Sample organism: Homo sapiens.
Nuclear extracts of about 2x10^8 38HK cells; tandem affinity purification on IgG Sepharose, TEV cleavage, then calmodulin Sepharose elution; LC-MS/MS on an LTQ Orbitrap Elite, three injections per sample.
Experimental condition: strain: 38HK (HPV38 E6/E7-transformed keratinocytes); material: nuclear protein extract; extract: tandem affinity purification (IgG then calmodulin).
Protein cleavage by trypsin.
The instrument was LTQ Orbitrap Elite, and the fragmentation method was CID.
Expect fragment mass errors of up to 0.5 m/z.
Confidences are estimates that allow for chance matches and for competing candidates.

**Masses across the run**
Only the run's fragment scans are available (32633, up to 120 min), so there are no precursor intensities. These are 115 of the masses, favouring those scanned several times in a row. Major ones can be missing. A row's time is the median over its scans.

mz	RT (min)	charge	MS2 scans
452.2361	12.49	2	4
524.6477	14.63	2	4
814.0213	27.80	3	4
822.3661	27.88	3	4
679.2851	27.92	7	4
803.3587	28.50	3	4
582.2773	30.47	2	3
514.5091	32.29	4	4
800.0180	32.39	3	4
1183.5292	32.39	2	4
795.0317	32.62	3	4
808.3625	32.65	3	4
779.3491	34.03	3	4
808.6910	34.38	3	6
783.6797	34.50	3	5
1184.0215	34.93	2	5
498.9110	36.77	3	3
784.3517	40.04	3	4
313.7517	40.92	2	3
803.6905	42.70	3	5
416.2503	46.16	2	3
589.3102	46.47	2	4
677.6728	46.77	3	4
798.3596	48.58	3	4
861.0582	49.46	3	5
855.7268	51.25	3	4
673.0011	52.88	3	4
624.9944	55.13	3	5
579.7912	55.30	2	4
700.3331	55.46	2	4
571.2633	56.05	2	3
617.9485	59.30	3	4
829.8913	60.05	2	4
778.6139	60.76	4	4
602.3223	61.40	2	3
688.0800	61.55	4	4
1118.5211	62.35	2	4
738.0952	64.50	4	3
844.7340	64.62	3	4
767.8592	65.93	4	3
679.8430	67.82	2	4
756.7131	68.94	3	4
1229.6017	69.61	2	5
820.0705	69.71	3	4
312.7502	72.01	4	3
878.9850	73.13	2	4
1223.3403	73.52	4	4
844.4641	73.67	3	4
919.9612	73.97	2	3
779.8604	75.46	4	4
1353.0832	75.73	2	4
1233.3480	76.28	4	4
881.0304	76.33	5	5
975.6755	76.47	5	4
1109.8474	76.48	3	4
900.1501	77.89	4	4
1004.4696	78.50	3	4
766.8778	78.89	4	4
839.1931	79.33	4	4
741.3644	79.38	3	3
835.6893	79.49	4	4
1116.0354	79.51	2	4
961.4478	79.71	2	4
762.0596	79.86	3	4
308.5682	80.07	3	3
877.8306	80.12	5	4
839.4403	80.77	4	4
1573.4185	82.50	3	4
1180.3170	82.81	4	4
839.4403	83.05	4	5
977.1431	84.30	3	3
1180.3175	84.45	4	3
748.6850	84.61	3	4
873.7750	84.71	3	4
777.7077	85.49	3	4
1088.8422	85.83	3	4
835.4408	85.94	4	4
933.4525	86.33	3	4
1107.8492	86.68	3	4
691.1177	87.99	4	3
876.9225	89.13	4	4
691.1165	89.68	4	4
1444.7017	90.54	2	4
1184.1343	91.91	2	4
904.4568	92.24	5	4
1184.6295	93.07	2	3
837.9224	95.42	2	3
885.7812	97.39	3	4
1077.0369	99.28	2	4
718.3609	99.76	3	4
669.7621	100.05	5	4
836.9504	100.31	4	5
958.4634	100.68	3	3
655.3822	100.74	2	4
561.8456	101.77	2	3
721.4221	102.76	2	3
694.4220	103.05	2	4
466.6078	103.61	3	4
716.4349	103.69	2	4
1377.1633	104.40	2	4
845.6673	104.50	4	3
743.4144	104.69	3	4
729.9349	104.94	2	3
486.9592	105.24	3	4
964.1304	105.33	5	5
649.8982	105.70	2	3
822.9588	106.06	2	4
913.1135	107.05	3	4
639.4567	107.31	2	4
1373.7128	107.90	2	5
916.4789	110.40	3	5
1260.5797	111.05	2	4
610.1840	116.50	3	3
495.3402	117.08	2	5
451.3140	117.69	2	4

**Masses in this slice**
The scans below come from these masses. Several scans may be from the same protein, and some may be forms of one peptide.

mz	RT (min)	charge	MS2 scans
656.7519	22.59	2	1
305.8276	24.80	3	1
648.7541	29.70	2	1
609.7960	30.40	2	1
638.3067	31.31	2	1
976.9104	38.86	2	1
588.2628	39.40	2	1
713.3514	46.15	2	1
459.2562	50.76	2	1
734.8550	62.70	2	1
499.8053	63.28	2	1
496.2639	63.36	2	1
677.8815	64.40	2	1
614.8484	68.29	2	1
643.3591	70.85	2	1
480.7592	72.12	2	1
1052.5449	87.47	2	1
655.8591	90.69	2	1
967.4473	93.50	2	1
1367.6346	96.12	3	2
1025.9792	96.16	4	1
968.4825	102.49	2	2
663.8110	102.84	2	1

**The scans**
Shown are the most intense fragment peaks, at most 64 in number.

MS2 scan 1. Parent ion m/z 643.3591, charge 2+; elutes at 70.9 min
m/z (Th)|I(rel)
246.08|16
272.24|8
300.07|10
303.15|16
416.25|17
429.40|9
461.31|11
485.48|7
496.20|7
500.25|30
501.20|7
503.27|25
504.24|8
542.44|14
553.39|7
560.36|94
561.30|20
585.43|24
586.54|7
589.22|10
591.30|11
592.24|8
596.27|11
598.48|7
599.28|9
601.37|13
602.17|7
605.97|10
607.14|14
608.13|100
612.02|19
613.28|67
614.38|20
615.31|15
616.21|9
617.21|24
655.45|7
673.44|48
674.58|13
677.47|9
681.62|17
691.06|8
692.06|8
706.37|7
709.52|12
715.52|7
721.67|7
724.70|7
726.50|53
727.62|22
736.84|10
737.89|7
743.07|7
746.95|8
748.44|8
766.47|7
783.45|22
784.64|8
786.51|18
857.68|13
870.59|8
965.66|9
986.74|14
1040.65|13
Ion assignments:
246.08 → y2 +AR
303.15 → y3 +G
416.25 → y4 +I
503.27 → y5 +S
560.36 → y6 +G
673.44 → y7 +L
786.51 → y8 +I
857.68 → y9 +A
300.07 → b2 +[+57.0215]-LE
500.25 → b4 +EA
613.28 → b5 +I
726.50 → b6 +L
783.45 → b7 +G
870.59 → b8 +S
1040.65 → b10 +IG
655.45 → y7-H2O
272.24 → a2
585.43 → a5
429.40 → y9^2 or b3
501.20 → b4 M+1
504.24 → y5 M+1
561.30 → y6 M+1
614.38 → b5 M+1
674.58 → y7 M+1
727.62 → b6 M+1
784.64 → b7 M+1
Peptide call: [+57.0215]-LEEAILGSIGAR - favoured, 70%; or something unlisted - outside chance, 30%
Protein: Dedicator of cytokinesis protein 7 (DOCK7, Q96N67), if the peptide is right

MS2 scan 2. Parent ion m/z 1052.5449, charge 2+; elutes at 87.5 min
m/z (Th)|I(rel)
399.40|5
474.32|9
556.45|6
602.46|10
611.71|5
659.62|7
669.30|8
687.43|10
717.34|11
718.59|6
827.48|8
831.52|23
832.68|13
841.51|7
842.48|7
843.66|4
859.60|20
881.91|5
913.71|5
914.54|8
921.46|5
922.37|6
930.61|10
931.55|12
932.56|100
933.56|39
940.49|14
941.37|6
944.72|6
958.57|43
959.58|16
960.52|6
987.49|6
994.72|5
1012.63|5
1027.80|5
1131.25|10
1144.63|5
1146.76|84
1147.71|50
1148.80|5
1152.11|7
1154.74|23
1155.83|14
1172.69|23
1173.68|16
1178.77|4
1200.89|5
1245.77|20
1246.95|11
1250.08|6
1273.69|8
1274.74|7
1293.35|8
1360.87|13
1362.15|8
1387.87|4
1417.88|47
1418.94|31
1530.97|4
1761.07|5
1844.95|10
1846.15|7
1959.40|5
Ion assignments:
474.32 → y4
602.46 → y6 +GA
717.34 → y7 +D
831.52 → y8 +N
932.56 → y9 +T
1146.76 → y11 +TI
1245.77 → y12 +V
1360.87 → y13 +D
1417.88 → y14 +G
1530.97 → y15 +I
1761.07 → y17 +DD
687.43 → b6
859.60 → b8 +GD
958.57 → b9 +V
1172.69 → b11 +TI
1273.69 → b12 +T
1387.87 → b13 +N
1844.95 → b18
914.54 → y9-H2O
1027.80 → y10-H2O
556.45 → b5-H2O
669.30 → b6-H2O
841.51 → b8-H2O
842.48 → b8-NH3
940.49 → b9-H2O
1154.74 → b11-H2O
1144.63 → a11
930.61 → y18^2 or a9
832.68 → y8 M+1
843.66 → b8-NH3 M+1
933.56 → y9 M+1
941.37 → b9-H2O M+1
959.58 → b9 M+1
1147.71 → y11 M+1
1155.83 → b11-H2O M+1
1173.68 → b11 M+1
1246.95 → y12 M+1
1274.74 → b12 M+1
1418.94 → y14 M+1
1846.15 → b18 M+1
Peptide call: MLVDDIGDVTITNDGATILK - secure, 99%
Protein: T-complex protein 1 subunit alpha (TCP1, P17987)

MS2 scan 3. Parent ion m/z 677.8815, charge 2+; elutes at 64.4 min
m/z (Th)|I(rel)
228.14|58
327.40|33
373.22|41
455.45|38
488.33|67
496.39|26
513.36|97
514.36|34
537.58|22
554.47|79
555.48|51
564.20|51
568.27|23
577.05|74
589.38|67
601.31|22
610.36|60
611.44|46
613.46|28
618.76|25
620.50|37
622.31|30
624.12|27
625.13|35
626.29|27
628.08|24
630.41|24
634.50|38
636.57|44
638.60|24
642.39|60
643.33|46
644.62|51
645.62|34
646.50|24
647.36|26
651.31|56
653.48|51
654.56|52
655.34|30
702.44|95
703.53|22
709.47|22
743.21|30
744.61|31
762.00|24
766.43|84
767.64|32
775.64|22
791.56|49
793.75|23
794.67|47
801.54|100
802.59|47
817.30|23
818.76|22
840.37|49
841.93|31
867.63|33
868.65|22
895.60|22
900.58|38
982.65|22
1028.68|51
Ion assignments:
373.22 → y3 +PEK
488.33 → y4 +D
589.38 → y5 +T
702.44 → y6 +I
801.54 → y7 +V
900.58 → y8 +V
1028.68 → y9 +Q
228.14 → b2 +[+57.0215]-LG
327.40 → b3 +V
455.45 → b4 +Q
554.47 → b5 +V
653.48 → b6 +V
867.63 → b8 +IT
982.65 → b9 +D
703.53 → y6 M+1
802.59 → y7 M+1
868.65 → b8 M+1
Peptide call: [+57.0215]-LGVQVVITDPEK - favoured, 65%; or something unlisted - outside chance, 35%
Protein: T-complex protein 1 subunit alpha (TCP1, P17987), if the peptide is right

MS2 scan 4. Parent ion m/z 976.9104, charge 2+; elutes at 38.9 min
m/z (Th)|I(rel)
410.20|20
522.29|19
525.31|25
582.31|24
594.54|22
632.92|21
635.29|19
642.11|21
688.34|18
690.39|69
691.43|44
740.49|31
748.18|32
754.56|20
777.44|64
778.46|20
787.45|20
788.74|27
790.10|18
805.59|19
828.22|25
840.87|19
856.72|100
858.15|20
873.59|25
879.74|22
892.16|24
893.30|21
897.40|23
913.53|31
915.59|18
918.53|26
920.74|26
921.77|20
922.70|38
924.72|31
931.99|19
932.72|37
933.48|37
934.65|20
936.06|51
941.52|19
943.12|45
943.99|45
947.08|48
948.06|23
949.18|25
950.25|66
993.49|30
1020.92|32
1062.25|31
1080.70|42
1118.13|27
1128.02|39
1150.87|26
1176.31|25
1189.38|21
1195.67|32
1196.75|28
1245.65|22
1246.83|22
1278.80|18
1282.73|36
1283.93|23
Ion assignments:
522.29 → y4
690.39 → y6 +PA
777.44 → y7 +S
993.49 → y9 +TD
1080.70 → y10 +S
1195.67 → y11 +D
1282.73 → y12 +S
642.11 → y12^2
873.59 → b10
410.20 → b5-H2O
525.31 → b6-H2O
582.31 → b7-H2O
740.49 → b9-H2O
1245.65 → b14-H2O
778.46 → y7 M+1
1196.75 → y11 M+1
1283.93 → y12 M+1
Peptide call: ELGGADGASDSTDSPASC[+57.0215]QK - probable, 90%
Protein: Tensin-4 (TNS4, Q8IZW8)

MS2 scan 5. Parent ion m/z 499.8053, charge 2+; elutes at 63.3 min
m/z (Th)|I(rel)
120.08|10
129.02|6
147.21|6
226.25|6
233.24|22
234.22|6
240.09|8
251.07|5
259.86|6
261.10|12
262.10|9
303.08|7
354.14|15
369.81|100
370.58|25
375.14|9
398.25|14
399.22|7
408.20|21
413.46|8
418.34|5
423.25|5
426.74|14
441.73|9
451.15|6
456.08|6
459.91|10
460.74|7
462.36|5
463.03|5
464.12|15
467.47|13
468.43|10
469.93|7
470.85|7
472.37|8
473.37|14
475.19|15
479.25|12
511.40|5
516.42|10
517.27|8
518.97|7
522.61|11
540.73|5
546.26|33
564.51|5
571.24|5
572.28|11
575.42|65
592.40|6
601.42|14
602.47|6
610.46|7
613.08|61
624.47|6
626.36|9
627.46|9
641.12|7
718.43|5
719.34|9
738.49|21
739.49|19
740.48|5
Ion assignments:
147.21 → y1 +K
375.14 → y3 +LD
601.42 → y5 +LL
738.49 → y6 +H
369.81 → y6^2
261.10 → b2 +FL
398.25 → b3 +H
511.40 → b4 +L
624.47 → b5 +L
719.34 → b6-H2O
233.24 → a2
602.47 → y5 M+1
Peptide call: FLHLLLDK - secure, 98%
Protein: Dedicator of cytokinesis protein 7 (DOCK7, Q96N67)

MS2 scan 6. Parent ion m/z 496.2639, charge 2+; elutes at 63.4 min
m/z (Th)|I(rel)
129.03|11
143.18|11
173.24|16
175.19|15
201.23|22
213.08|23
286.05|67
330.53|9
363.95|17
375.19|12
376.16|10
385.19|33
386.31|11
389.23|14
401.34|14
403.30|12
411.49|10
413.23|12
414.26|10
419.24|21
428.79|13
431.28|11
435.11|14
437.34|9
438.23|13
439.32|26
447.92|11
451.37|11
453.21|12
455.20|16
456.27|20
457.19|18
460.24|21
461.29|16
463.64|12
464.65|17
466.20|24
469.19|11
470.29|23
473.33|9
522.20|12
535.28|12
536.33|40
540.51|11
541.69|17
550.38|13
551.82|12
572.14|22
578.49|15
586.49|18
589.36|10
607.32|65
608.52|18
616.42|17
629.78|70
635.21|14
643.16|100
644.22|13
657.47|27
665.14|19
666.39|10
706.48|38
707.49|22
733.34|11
Ion assignments:
175.19 → y1 +R
389.23 → y3 +VD
536.33 → y4 +F
607.32 → y5 +A
706.48 → y6 +V
286.05 → b2 +[+57.0215]-ID
385.19 → b3 +V
456.27 → b4 +A
589.36 → y5-H2O
438.23 → b4-H2O
143.18 → a1
386.31 → b3 M+1
608.52 → y5 M+1
707.49 → y6 M+1
Peptide call: [+57.0215]-IDVAFVDR - favoured, 70%; or something unlisted - outside chance, 30%
Protein: Pachytene checkpoint protein 2 homolog (TRIP13, Q15645), if the peptide is right

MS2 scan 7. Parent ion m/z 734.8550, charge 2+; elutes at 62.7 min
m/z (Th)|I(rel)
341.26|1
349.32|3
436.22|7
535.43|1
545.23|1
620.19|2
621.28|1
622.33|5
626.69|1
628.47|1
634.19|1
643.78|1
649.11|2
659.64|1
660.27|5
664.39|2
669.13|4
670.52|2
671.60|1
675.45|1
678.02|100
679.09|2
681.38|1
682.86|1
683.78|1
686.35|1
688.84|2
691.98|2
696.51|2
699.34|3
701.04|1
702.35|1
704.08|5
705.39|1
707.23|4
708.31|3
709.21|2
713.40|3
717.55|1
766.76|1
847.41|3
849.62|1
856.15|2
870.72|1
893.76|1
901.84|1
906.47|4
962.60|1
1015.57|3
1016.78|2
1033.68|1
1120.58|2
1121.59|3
Ion assignments:
349.32 → y3 +SSR
436.22 → y4 +S
622.33 → y6 +SV
678.02 → y14^2
847.41 → b9
1120.58 → b12 +SVS
660.27 → b7-NH3
1015.57 → b11-H2O
Peptide call: [+43.0058]-APSTYGGGLSVSSSR - probable, 85%; or something unlisted - outside chance, 15%
Protein: Keratin, type I cytoskeletal 14 (KRT14, P02533) (or a close relative)

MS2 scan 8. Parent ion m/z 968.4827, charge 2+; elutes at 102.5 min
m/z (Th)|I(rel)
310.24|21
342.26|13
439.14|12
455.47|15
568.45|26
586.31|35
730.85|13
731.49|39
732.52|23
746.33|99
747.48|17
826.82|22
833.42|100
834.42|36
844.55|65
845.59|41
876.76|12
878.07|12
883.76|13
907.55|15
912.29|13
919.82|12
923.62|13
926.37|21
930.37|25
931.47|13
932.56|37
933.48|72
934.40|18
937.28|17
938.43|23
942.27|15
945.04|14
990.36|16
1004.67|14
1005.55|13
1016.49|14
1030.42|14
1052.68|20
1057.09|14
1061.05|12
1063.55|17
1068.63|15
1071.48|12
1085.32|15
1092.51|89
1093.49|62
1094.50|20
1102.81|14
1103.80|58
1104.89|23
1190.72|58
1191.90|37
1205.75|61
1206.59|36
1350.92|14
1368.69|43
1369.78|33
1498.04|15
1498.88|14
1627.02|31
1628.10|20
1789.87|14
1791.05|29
Ion assignments:
310.24 → y2 +YK
439.14 → y3 +E
586.31 → y4 +F
746.33 → y5 +C[+57.0215]
833.42 → y6 +S
932.56 → y7 +V
1092.51 → y8 +C[+57.0215]
1205.75 → y9 +L
1368.69 → y10 +Y
912.29 → y14^2
342.26 → b3 +LLD
455.47 → b4 +L
568.45 → b5 +L
731.49 → b6 +Y
844.55 → b7 +L
1004.67 → b8 +C[+57.0215]
1103.80 → b9 +V
1190.72 → b10 +S
1627.02 → b13 +C[+57.0215]FE
1789.87 → b14 +Y
732.52 → b6 M+1
747.48 → y5 M+1
834.42 → y6 M+1
845.59 → b7 M+1
1093.49 → y8 M+1
1104.89 → b9 M+1
1191.90 → b10 M+1
1206.59 → y9 M+1
1369.78 → y10 M+1
1628.10 → b13 M+1
Peptide call: LLDLLYLC[+57.0215]VSC[+57.0215]FEYK - secure, 99%
Protein: Dedicator of cytokinesis protein 7 (DOCK7, Q96N67)

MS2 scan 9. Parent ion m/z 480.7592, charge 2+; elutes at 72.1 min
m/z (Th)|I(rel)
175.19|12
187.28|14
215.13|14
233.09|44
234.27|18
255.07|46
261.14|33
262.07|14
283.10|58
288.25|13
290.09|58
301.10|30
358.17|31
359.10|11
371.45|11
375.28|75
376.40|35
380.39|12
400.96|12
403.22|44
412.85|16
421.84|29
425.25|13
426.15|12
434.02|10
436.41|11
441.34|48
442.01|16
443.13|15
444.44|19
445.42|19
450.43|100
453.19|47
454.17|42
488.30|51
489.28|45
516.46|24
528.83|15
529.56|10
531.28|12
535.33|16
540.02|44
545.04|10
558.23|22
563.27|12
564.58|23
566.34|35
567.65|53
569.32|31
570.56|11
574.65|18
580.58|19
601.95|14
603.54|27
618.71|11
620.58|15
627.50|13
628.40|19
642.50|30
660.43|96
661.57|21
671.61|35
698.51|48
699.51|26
Ion assignments:
175.19 → y1 +R
290.09 → y2 +D
403.22 → y3 +L
660.43 → y6 +GSI
380.39 → y7^2 +V
301.10 → b3 +[+43.0058]-GTV
358.17 → b4 +G
558.23 → b6 +SI
283.10 → b3-H2O
359.10 → b4 M+1
661.57 → y6 M+1
Peptide call: [+43.0058]-GTVGSILDR - probable, 85%; or something unlisted - outside chance, 15%
Protein: ATP-binding cassette sub-family E member 1 (ABCE1, P61221)

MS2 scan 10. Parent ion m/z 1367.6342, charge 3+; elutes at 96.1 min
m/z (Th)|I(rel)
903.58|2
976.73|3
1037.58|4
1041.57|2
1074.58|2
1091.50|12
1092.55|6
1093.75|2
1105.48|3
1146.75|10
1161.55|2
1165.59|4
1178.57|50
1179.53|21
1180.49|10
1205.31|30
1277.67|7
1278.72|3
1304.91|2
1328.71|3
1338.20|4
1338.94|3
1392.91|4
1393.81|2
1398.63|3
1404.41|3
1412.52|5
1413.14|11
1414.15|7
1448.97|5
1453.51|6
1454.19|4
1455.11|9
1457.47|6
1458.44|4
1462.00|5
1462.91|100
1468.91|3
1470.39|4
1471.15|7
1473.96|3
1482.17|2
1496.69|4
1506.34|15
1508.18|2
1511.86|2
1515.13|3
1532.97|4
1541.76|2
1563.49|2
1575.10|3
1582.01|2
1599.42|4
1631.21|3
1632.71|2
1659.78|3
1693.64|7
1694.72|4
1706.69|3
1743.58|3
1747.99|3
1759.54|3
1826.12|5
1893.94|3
Ion assignments:
1091.50 → y10
1178.57 → y11 +S
1277.67 → y12 +V
1693.64 → y16
1468.91 → y28^2
1532.97 → y29^2 +Q
1037.58 → b9
1165.59 → b10 +Q
1392.91 → b12 +NI
1413.14 → b26^2
1092.55 → y10 M+1
1179.53 → y11 M+1
1278.72 → y12 M+1
1393.81 → b12 M+1
1694.72 → y16 M+1
Peptide call: YLPVGC[+57.0215]VTFQNISSNVLEESAVSDDVVSPDEEGIC[+57.0215]SGK - uncertain, 60%; or something unlisted - uncertain, 40%
Protein: Dedicator of cytokinesis protein 7 (DOCK7, Q96N67), if the peptide is right

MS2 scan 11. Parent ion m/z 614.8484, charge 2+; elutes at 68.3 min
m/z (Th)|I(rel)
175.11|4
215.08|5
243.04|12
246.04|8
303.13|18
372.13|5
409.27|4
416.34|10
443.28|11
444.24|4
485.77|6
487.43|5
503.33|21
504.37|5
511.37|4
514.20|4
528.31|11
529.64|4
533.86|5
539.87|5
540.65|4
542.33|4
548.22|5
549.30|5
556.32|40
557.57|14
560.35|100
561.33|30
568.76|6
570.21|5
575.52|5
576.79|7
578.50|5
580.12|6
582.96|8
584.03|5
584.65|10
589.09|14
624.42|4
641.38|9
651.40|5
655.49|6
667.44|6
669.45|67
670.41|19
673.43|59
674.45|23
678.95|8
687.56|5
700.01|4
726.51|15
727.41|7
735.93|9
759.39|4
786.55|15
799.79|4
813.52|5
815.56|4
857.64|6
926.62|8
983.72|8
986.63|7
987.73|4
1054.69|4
Ion assignments:
175.11 → y1 +R
246.04 → y2 +A
303.13 → y3 +G
416.34 → y4 +I
503.33 → y5 +S
560.35 → y6 +G
673.43 → y7 +L
786.55 → y8 +I
857.64 → y9 +A
986.63 → y10 +E
243.04 → b2 +LE
372.13 → b3 +E
443.28 → b4 +A
556.32 → b5 +I
669.45 → b6 +L
726.51 → b7 +G
813.52 → b8 +S
926.62 → b9 +I
983.72 → b10 +G
1054.69 → b11 +A
542.33 → y6-H2O
655.49 → y7-H2O
651.40 → b6-H2O
528.31 → a5
444.24 → b4 M+1
504.37 → y5 M+1
561.33 → y6 M+1
670.41 → b6 M+1
674.45 → y7 M+1
727.41 → b7 M+1
987.73 → y10 M+1
Peptide call: LEEAILGSIGAR - secure, 99%
Protein: Dedicator of cytokinesis protein 7 (DOCK7, Q96N67)

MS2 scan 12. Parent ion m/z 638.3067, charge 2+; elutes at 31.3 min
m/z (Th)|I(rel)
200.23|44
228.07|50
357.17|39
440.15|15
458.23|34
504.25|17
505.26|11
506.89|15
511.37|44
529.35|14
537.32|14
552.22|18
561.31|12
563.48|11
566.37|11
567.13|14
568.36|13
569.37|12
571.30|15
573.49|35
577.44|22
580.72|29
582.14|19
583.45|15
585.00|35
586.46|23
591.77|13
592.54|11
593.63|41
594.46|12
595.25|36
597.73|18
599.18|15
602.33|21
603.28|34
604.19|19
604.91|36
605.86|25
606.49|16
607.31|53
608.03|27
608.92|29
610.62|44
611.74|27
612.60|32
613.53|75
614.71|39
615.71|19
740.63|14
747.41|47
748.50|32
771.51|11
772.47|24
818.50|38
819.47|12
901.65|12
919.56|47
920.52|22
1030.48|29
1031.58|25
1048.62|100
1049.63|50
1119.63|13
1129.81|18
Ion assignments:
504.25 → y4
747.41 → y6 +NE
818.50 → y7 +A
919.56 → y8 +T
1048.62 → y9 +E
1119.63 → y10 +A
228.07 → b2 +[+57.0215]-VA
357.17 → b3 +E
458.23 → b4 +T
529.35 → b5 +A
772.47 → b7 +NE
1030.48 → b9 +EE
440.15 → b4-H2O
511.37 → b5-H2O
200.23 → a2
819.47 → y7 M+1
920.52 → y8 M+1
1049.63 → y9 M+1
Peptide call: [+57.0215]-VAETANEEEVK - probable, 85%; or something unlisted - outside chance, 15%
Protein: ATP-binding cassette sub-family E member 1 (ABCE1, P61221)

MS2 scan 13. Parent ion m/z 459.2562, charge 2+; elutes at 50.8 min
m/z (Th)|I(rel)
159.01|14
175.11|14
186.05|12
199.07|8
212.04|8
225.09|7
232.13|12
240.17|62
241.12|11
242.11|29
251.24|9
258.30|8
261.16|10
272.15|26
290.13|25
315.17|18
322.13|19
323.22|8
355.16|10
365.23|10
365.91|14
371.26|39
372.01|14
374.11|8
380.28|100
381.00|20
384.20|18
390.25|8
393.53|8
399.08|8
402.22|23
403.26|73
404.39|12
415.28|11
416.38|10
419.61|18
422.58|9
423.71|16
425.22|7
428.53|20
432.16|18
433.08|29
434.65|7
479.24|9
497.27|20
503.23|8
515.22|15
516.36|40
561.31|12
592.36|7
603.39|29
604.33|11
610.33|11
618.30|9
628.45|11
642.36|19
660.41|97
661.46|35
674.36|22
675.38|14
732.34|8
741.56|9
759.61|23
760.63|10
Relative to scan 9, the neutral mass is about 43.01 Da lighter. Recurring here: scan 9's y1, y2, y3, y6 and y7^2. Moved by the same mass: scan 9's b3 to 258.30, b4 to 315.17, b6 to 515.22.
Ion assignments:
175.11 → y1 +R
290.13 → y2 +D
403.26 → y3 +L
516.36 → y4 +I
603.39 → y5 +S
660.41 → y6 +G
759.61 → y7 +V
380.28 → y7^2
159.01 → b2 +GT
258.30 → b3 +V
315.17 → b4 +G
402.22 → b5 +S
515.22 → b6 +I
628.45 → b7 +L
272.15 → y2-H2O
642.36 → y6-H2O
371.26 → y7-H2O^2
240.17 → b3-H2O
384.20 → b5-H2O
497.27 → b6-H2O
404.39 → y3 M+1
604.33 → y5 M+1
661.46 → y6 M+1
760.63 → y7 M+1
Peptide call: GTVGSILDR - secure, 99%
Protein: ATP-binding cassette sub-family E member 1 (ABCE1, P61221)

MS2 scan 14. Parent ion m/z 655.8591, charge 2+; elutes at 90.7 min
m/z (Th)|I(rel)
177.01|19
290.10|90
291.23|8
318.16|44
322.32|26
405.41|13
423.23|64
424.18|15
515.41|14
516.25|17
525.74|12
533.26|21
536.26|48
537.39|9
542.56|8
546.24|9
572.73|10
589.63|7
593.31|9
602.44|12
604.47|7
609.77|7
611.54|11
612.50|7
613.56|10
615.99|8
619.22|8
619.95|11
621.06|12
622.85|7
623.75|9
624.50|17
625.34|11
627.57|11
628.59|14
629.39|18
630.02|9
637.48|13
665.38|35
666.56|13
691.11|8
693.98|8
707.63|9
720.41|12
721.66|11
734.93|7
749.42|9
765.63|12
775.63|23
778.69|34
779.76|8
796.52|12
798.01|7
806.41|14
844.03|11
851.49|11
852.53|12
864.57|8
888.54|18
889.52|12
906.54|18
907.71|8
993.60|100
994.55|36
Ion assignments:
322.32 → y2 +FR
423.23 → y3 +T
536.26 → y4 +I
665.38 → y5 +E
778.69 → y6 +L
906.54 → y7 +Q
993.60 → y8 +S
318.16 → b2 +[+57.0215]-FL
533.26 → b4 +SQ
775.63 → b6 +LE
888.54 → b7 +I
515.41 → b4-H2O
516.25 → b4-NH3
629.39 → b5-NH3
177.01 → a1
290.10 → a2
405.41 → b3 or y3-H2O
424.18 → y3 M+1
537.39 → y4 M+1
666.56 → y5 M+1
779.76 → y6 M+1
889.52 → b7 M+1
907.71 → y7 M+1
994.55 → y8 M+1
Peptide call: [+57.0215]-FLSQLEITFR - favoured, 70%; or something unlisted - outside chance, 30%
Protein: ATP-binding cassette sub-family E member 1 (ABCE1, P61221), if the peptide is right

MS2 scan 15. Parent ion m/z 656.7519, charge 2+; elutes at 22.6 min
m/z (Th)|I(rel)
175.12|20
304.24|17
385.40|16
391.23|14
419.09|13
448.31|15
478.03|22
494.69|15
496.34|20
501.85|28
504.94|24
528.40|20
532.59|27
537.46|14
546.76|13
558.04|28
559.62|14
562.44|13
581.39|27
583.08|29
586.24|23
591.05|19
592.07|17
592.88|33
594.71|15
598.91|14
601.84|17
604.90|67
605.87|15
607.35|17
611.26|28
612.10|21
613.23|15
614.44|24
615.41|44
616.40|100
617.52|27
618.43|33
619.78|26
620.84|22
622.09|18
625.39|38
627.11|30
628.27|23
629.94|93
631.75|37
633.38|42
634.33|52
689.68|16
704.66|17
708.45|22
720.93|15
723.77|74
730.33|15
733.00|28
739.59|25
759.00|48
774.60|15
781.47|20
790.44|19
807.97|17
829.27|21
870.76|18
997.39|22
Ion assignments:
175.12 → y1 +R
304.24 → y2 +E
391.23 → y3 +S
448.31 → y4 +G
634.33 → y6 +EG
781.47 → y7 +M[+15.9949]
997.39 → y9 +SE
Peptide call: EGESEM[+15.9949]EGGSER - secure, 99%
Protein: Transcription elongation factor A protein-like 4 (TCEAL4, Q96EI5)

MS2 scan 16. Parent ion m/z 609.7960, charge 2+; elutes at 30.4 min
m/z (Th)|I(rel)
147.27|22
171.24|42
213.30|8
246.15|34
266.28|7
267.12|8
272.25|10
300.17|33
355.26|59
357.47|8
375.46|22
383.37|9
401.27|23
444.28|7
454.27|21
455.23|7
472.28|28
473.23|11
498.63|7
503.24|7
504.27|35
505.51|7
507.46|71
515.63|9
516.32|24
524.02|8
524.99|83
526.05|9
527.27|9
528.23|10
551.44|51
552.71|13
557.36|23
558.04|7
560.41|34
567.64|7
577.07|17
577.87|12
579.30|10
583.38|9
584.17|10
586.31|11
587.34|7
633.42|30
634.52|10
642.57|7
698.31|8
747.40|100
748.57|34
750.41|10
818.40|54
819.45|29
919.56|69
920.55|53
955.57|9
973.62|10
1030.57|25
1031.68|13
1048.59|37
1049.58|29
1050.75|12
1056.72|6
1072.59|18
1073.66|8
Relative to scan 12, the neutral mass is about 57.02 Da lighter. Shared peaks include scan 12's y4, y6, y7, y8 and y9. Shifted by that mass: that scan's b2 to 171.24, b3 to 300.17, b4 to 401.27, b5 to 472.28, b9 to 973.62.
Ion assignments:
147.27 → y1 +K
246.15 → y2 +V
375.46 → y3 +E
504.27 → y4 +E
633.42 → y5 +E
747.40 → y6 +N
818.40 → y7 +A
919.56 → y8 +T
1048.59 → y9 +E
524.99 → y9^2
560.41 → y10^2 +A
171.24 → b2 +VA
300.17 → b3 +E
401.27 → b4 +T
472.28 → b5 +A
586.31 → b6 +N
973.62 → b9 +EEE
1072.59 → b10 +V
1030.57 → y9-H2O
383.37 → b4-H2O
454.27 → b5-H2O
698.31 → b7-NH3
955.57 → b9-H2O
272.25 → a3
444.28 → a5
455.23 → b5-H2O M+1
473.23 → b5 M+1
634.52 → y5 M+1
748.57 → y6 M+1
819.45 → y7 M+1
1031.68 → y9-H2O M+1
1049.58 → y9 M+1
1073.66 → b10 M+1
Peptide call: VAETANEEEVK - secure, 99%
Protein: ATP-binding cassette sub-family E member 1 (ABCE1, P61221)

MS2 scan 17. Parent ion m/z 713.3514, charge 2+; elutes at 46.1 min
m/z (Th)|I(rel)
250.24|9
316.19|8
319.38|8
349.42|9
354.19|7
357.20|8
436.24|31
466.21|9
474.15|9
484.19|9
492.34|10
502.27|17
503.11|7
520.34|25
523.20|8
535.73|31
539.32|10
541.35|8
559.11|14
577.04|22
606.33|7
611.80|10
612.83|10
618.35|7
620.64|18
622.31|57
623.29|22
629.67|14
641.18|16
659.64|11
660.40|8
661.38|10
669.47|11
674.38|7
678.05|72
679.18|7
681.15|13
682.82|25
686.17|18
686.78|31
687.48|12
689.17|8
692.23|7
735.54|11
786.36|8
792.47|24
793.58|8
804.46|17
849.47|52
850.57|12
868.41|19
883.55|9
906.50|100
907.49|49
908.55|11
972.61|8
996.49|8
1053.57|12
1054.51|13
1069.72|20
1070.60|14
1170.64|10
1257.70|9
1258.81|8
Against scan 7, this peptide measures about 43.01 Da lighter. The peaks in common include scan 7's y4, y6 and y14^2. Shifted by that mass: scan 7's b9 to 804.46.
Ion assignments:
436.24 → y4
622.31 → y6 +SV
735.54 → y7 +L
792.47 → y8 +G
849.47 → y9 +G
906.50 → y10 +G
535.73 → y11^2 +Y
1170.64 → y12 +T
1257.70 → y13 +S
678.05 → y14^2 +P
357.20 → b4
520.34 → b5 +Y
804.46 → b9
502.27 → b5-H2O
674.38 → b8-NH3
786.36 → b9-H2O
972.61 → b11-H2O
492.34 → a5
606.33 → a7
503.11 → b5-H2O M+1
623.29 → y6 M+1
793.58 → y8 M+1
850.57 → y9 M+1
907.49 → y10 M+1
1258.81 → y13 M+1
Peptide call: APSTYGGGLSVSSSR - secure, 99%
Protein: Keratin, type I cytoskeletal 14 (KRT14, P02533) (or a close relative)

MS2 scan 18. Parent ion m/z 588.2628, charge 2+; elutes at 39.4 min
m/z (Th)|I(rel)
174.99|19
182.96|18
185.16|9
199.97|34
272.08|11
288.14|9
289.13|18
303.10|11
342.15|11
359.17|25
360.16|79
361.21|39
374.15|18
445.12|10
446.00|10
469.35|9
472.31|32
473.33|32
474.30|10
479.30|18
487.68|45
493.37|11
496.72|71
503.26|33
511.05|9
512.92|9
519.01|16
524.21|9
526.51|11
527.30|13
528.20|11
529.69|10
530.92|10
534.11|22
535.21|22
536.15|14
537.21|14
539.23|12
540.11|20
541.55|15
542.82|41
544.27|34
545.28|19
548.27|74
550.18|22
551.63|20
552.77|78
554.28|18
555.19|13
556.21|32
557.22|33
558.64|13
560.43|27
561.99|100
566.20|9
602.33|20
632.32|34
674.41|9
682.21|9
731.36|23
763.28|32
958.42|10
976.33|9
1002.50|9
Ion assignments:
445.12 → y5
303.10 → y6^2 +C[+57.0215]
731.36 → b6
958.42 → y9-NH3
182.96 → b2-H2O
Peptide call: EAC[+57.0215]IPC[+57.0215]GPGSK - probable, 90%
Protein: Endosome/lysosome-associated apoptosis and autophagy regulator family member 2 (ELAPOR2, A8MWY0)

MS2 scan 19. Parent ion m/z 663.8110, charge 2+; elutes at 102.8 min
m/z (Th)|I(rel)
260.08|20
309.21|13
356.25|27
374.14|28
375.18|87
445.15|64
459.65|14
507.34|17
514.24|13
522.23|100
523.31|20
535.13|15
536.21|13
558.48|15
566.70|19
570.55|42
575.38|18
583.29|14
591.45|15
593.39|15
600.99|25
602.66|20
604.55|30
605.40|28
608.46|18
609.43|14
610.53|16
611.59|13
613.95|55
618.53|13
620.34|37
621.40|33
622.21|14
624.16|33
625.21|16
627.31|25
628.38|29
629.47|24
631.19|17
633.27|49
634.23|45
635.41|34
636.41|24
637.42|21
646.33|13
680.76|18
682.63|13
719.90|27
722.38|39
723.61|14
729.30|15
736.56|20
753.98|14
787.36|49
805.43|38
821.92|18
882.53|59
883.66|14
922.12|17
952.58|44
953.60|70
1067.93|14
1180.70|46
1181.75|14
Ion assignments:
260.08 → y2 +LK
375.18 → y3 +D
522.23 → y4 +F
635.41 → y5 +I
722.38 → y6 +S
882.53 → y7 +C[+57.0215]
953.60 → y8 +A
570.55 → y9^2 +W
613.95 → y10^2 +S
374.14 → b3 +[+43.0058]-GSW
445.15 → b4 +A
805.43 → b7 +C[+57.0215]SI
952.58 → b8 +F
1180.70 → b10 +DL
356.25 → b3-H2O
787.36 → b7-H2O
523.31 → y4 M+1
883.66 → y7 M+1
1181.75 → b10 M+1
Peptide call: [+43.0058]-GSWAC[+57.0215]SIFDLK - probable, 90%
Protein: Dedicator of cytokinesis protein 7 (DOCK7, Q96N67)

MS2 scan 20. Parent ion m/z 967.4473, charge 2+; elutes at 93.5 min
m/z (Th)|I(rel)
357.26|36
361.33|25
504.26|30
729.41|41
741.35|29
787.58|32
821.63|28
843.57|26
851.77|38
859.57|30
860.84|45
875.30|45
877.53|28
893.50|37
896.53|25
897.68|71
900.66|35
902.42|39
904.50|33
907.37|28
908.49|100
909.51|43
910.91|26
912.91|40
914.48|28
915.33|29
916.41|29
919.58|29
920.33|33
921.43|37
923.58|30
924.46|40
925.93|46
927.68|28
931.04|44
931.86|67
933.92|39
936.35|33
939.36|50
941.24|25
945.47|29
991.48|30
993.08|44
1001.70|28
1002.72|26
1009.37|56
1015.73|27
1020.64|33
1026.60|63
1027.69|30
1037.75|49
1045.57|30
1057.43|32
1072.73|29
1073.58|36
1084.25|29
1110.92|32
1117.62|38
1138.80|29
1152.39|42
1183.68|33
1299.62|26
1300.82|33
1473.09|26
Ion assignments:
361.33 → y3 +DVK
908.49 → y8
1037.75 → y9 +E
1152.39 → y10 +D
1299.62 → y11 +F
357.26 → b3 +[+57.0215]-ADI
504.26 → b4 +F
897.68 → b7 +MFD
1026.60 → b8 +E
909.51 → y8 M+1
1027.69 → b8 M+1
Peptide call: [+57.0215]-ADIFMFDEPSSYLDVK - outside chance, 25%; or AD[+57.0215]IFMFDEPSSYLDVK - outside chance, 5%; or something unlisted - favoured, 70%
Same sequence; the site is what is uncertain.
Protein: ATP-binding cassette sub-family E member 1 (ABCE1, P61221), if the peptide is right

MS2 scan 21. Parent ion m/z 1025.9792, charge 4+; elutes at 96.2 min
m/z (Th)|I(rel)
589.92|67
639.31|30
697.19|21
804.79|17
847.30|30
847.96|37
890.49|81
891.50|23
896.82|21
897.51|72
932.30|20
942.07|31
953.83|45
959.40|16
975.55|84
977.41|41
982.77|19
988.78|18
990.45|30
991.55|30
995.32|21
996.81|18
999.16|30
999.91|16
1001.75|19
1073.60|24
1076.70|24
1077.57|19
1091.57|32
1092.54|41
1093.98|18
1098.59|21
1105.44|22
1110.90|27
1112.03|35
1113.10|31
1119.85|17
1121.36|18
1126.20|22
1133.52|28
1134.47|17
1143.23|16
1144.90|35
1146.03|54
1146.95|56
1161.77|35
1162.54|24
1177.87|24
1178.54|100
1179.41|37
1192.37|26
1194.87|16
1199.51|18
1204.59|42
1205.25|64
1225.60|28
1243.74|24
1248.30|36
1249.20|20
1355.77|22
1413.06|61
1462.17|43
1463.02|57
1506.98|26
Ion assignments:
1091.57 → y10
1178.54 → y11 +S
589.92 → y11^2
639.31 → y12^2 +V
1105.44 → y21^2
1161.77 → y22^2 +L
890.49 → b8
1119.85 → b20^2
1204.59 → b22^2 +AV
1248.30 → b23^2 +S
1413.06 → b26^2 +DDV
1462.17 → b27^2 +V
891.50 → b8 M+1
1179.41 → y11 M+1
Peptide call: YLPVGC[+57.0215]VTFQNISSNVLEESAVSDDVVSPDEEGIC[+57.0215]SGK - probable, 90%
Protein: Dedicator of cytokinesis protein 7 (DOCK7, Q96N67)

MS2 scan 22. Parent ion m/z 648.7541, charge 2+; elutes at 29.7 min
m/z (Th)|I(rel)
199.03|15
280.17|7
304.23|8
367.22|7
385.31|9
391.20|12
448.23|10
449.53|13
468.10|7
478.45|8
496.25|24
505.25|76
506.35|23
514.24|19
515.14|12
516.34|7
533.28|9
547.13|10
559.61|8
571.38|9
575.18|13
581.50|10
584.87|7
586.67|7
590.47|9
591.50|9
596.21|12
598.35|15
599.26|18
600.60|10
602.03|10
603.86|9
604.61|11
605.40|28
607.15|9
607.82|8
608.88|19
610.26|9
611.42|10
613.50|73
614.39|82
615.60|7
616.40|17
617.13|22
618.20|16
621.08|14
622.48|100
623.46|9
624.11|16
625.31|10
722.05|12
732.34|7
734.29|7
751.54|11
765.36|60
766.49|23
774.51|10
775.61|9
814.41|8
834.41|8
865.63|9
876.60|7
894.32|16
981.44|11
Compared with scan 15, this peptide measures about 16.00 Da lighter. Shared peaks include scan 15's y2, y3 and y4. Moved by the same mass: that scan's y7 to 765.36, y9 to 981.44.
Ion assignments:
304.23 → y2 +ER
391.20 → y3 +S
448.23 → y4 +G
505.25 → y5 +G
765.36 → y7 +ME
894.32 → y8 +E
981.44 → y9 +S
514.24 → b5-H2O
506.35 → y5 M+1
766.49 → y7 M+1
Peptide call: EGESEMEGGSER - secure, 99%
Protein: Transcription elongation factor A protein-like 4 (TCEAL4, Q96EI5)

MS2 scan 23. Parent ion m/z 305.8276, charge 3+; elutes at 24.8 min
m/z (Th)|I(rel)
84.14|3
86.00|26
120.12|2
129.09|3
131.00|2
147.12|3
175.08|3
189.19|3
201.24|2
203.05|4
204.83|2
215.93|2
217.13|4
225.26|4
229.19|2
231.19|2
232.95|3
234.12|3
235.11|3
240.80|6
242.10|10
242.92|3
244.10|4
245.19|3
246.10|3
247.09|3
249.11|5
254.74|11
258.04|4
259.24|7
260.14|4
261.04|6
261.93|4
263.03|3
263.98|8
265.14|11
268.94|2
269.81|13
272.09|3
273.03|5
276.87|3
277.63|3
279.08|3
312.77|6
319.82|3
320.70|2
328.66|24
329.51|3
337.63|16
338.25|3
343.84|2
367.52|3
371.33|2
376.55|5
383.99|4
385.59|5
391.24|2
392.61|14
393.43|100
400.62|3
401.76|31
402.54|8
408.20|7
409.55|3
Ion assignments:
147.12 → y1 +K
408.20 → y3 +FN
337.63 → y5^2 +EH
401.76 → y6^2 +Q
242.10 → b2 +IQ
254.74 → b4^2 +EH
392.61 → y6-H2O^2
328.66 → b5^2 or y5-H2O^2
86.00 → immonium L/I
120.12 → immonium F
Peptide call: IQEHFNK - secure, 99%
Protein: ATP-dependent RNA helicase DDX19A (DDX19A, Q9NUU7) (or a close relative)

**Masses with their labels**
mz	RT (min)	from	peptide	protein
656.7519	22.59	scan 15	EGESEM[+15.9949]EGGSER	TCEAL4
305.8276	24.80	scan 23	IQEHFNK	DDX19A (or a close relative)
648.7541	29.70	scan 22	EGESEMEGGSER	TCEAL4
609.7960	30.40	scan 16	VAETANEEEVK	ABCE1
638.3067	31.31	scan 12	[+57.0215]-VAETANEEEVK	ABCE1
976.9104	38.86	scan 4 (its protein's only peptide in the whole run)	ELGGADGASDSTDSPASC[+57.0215]QK	TNS4 (rests on one peptide)
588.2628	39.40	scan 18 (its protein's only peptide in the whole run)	EAC[+57.0215]IPC[+57.0215]GPGSK	ELAPOR2 (rests on one peptide)
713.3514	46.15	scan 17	APSTYGGGLSVSSSR	KRT14 (or a close relative)
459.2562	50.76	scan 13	GTVGSILDR	ABCE1
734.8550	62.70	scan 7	[+43.0058]-APSTYGGGLSVSSSR	KRT14 (or a close relative)
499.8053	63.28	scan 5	FLHLLLDK	DOCK7
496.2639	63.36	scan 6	[+57.0215]-IDVAFVDR (uncertain)	TRIP13, if the peptide is right
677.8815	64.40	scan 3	[+57.0215]-LGVQVVITDPEK (uncertain)	TCP1, if the peptide is right
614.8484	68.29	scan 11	LEEAILGSIGAR	DOCK7
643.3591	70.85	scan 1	[+57.0215]-LEEAILGSIGAR (uncertain)	DOCK7, if the peptide is right
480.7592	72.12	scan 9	[+43.0058]-GTVGSILDR	ABCE1
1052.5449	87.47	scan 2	MLVDDIGDVTITNDGATILK	TCP1
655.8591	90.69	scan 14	[+57.0215]-FLSQLEITFR (uncertain)	ABCE1, if the peptide is right
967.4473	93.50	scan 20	[+57.0215]-ADIFMFDEPSSYLDVK (only a guess)	ABCE1, if the peptide is right
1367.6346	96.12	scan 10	YLPVGC[+57.0215]VTFQNISSNVLEESAVSDDVVSPDEEGIC[+57.0215]SGK (uncertain)	DOCK7, if the peptide is right
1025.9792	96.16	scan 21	YLPVGC[+57.0215]VTFQNISSNVLEESAVSDDVVSPDEEGIC[+57.0215]SGK	DOCK7
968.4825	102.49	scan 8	LLDLLYLC[+57.0215]VSC[+57.0215]FEYK	DOCK7
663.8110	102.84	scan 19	[+43.0058]-GSWAC[+57.0215]SIFDLK	DOCK7

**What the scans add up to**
- Scans 5, 8, 11, 19 and 21: 5 peptides of Dedicator of cytokinesis protein 7 (DOCK7, Q96N67). These scans cover residues 189-199, 788-795, 1359-1373, 1396-1407 and 1730-1767 of its 2140 residues. Scans 1 and 10 may belong here too.
- Scans 9, 12, 13 and 16: 2 peptides of ATP-binding cassette sub-family E member 1 (ABCE1, P61221). These scans cover residues 182-190 and 333-343 of its 599 residues. Scans 14 and 20 may belong here too.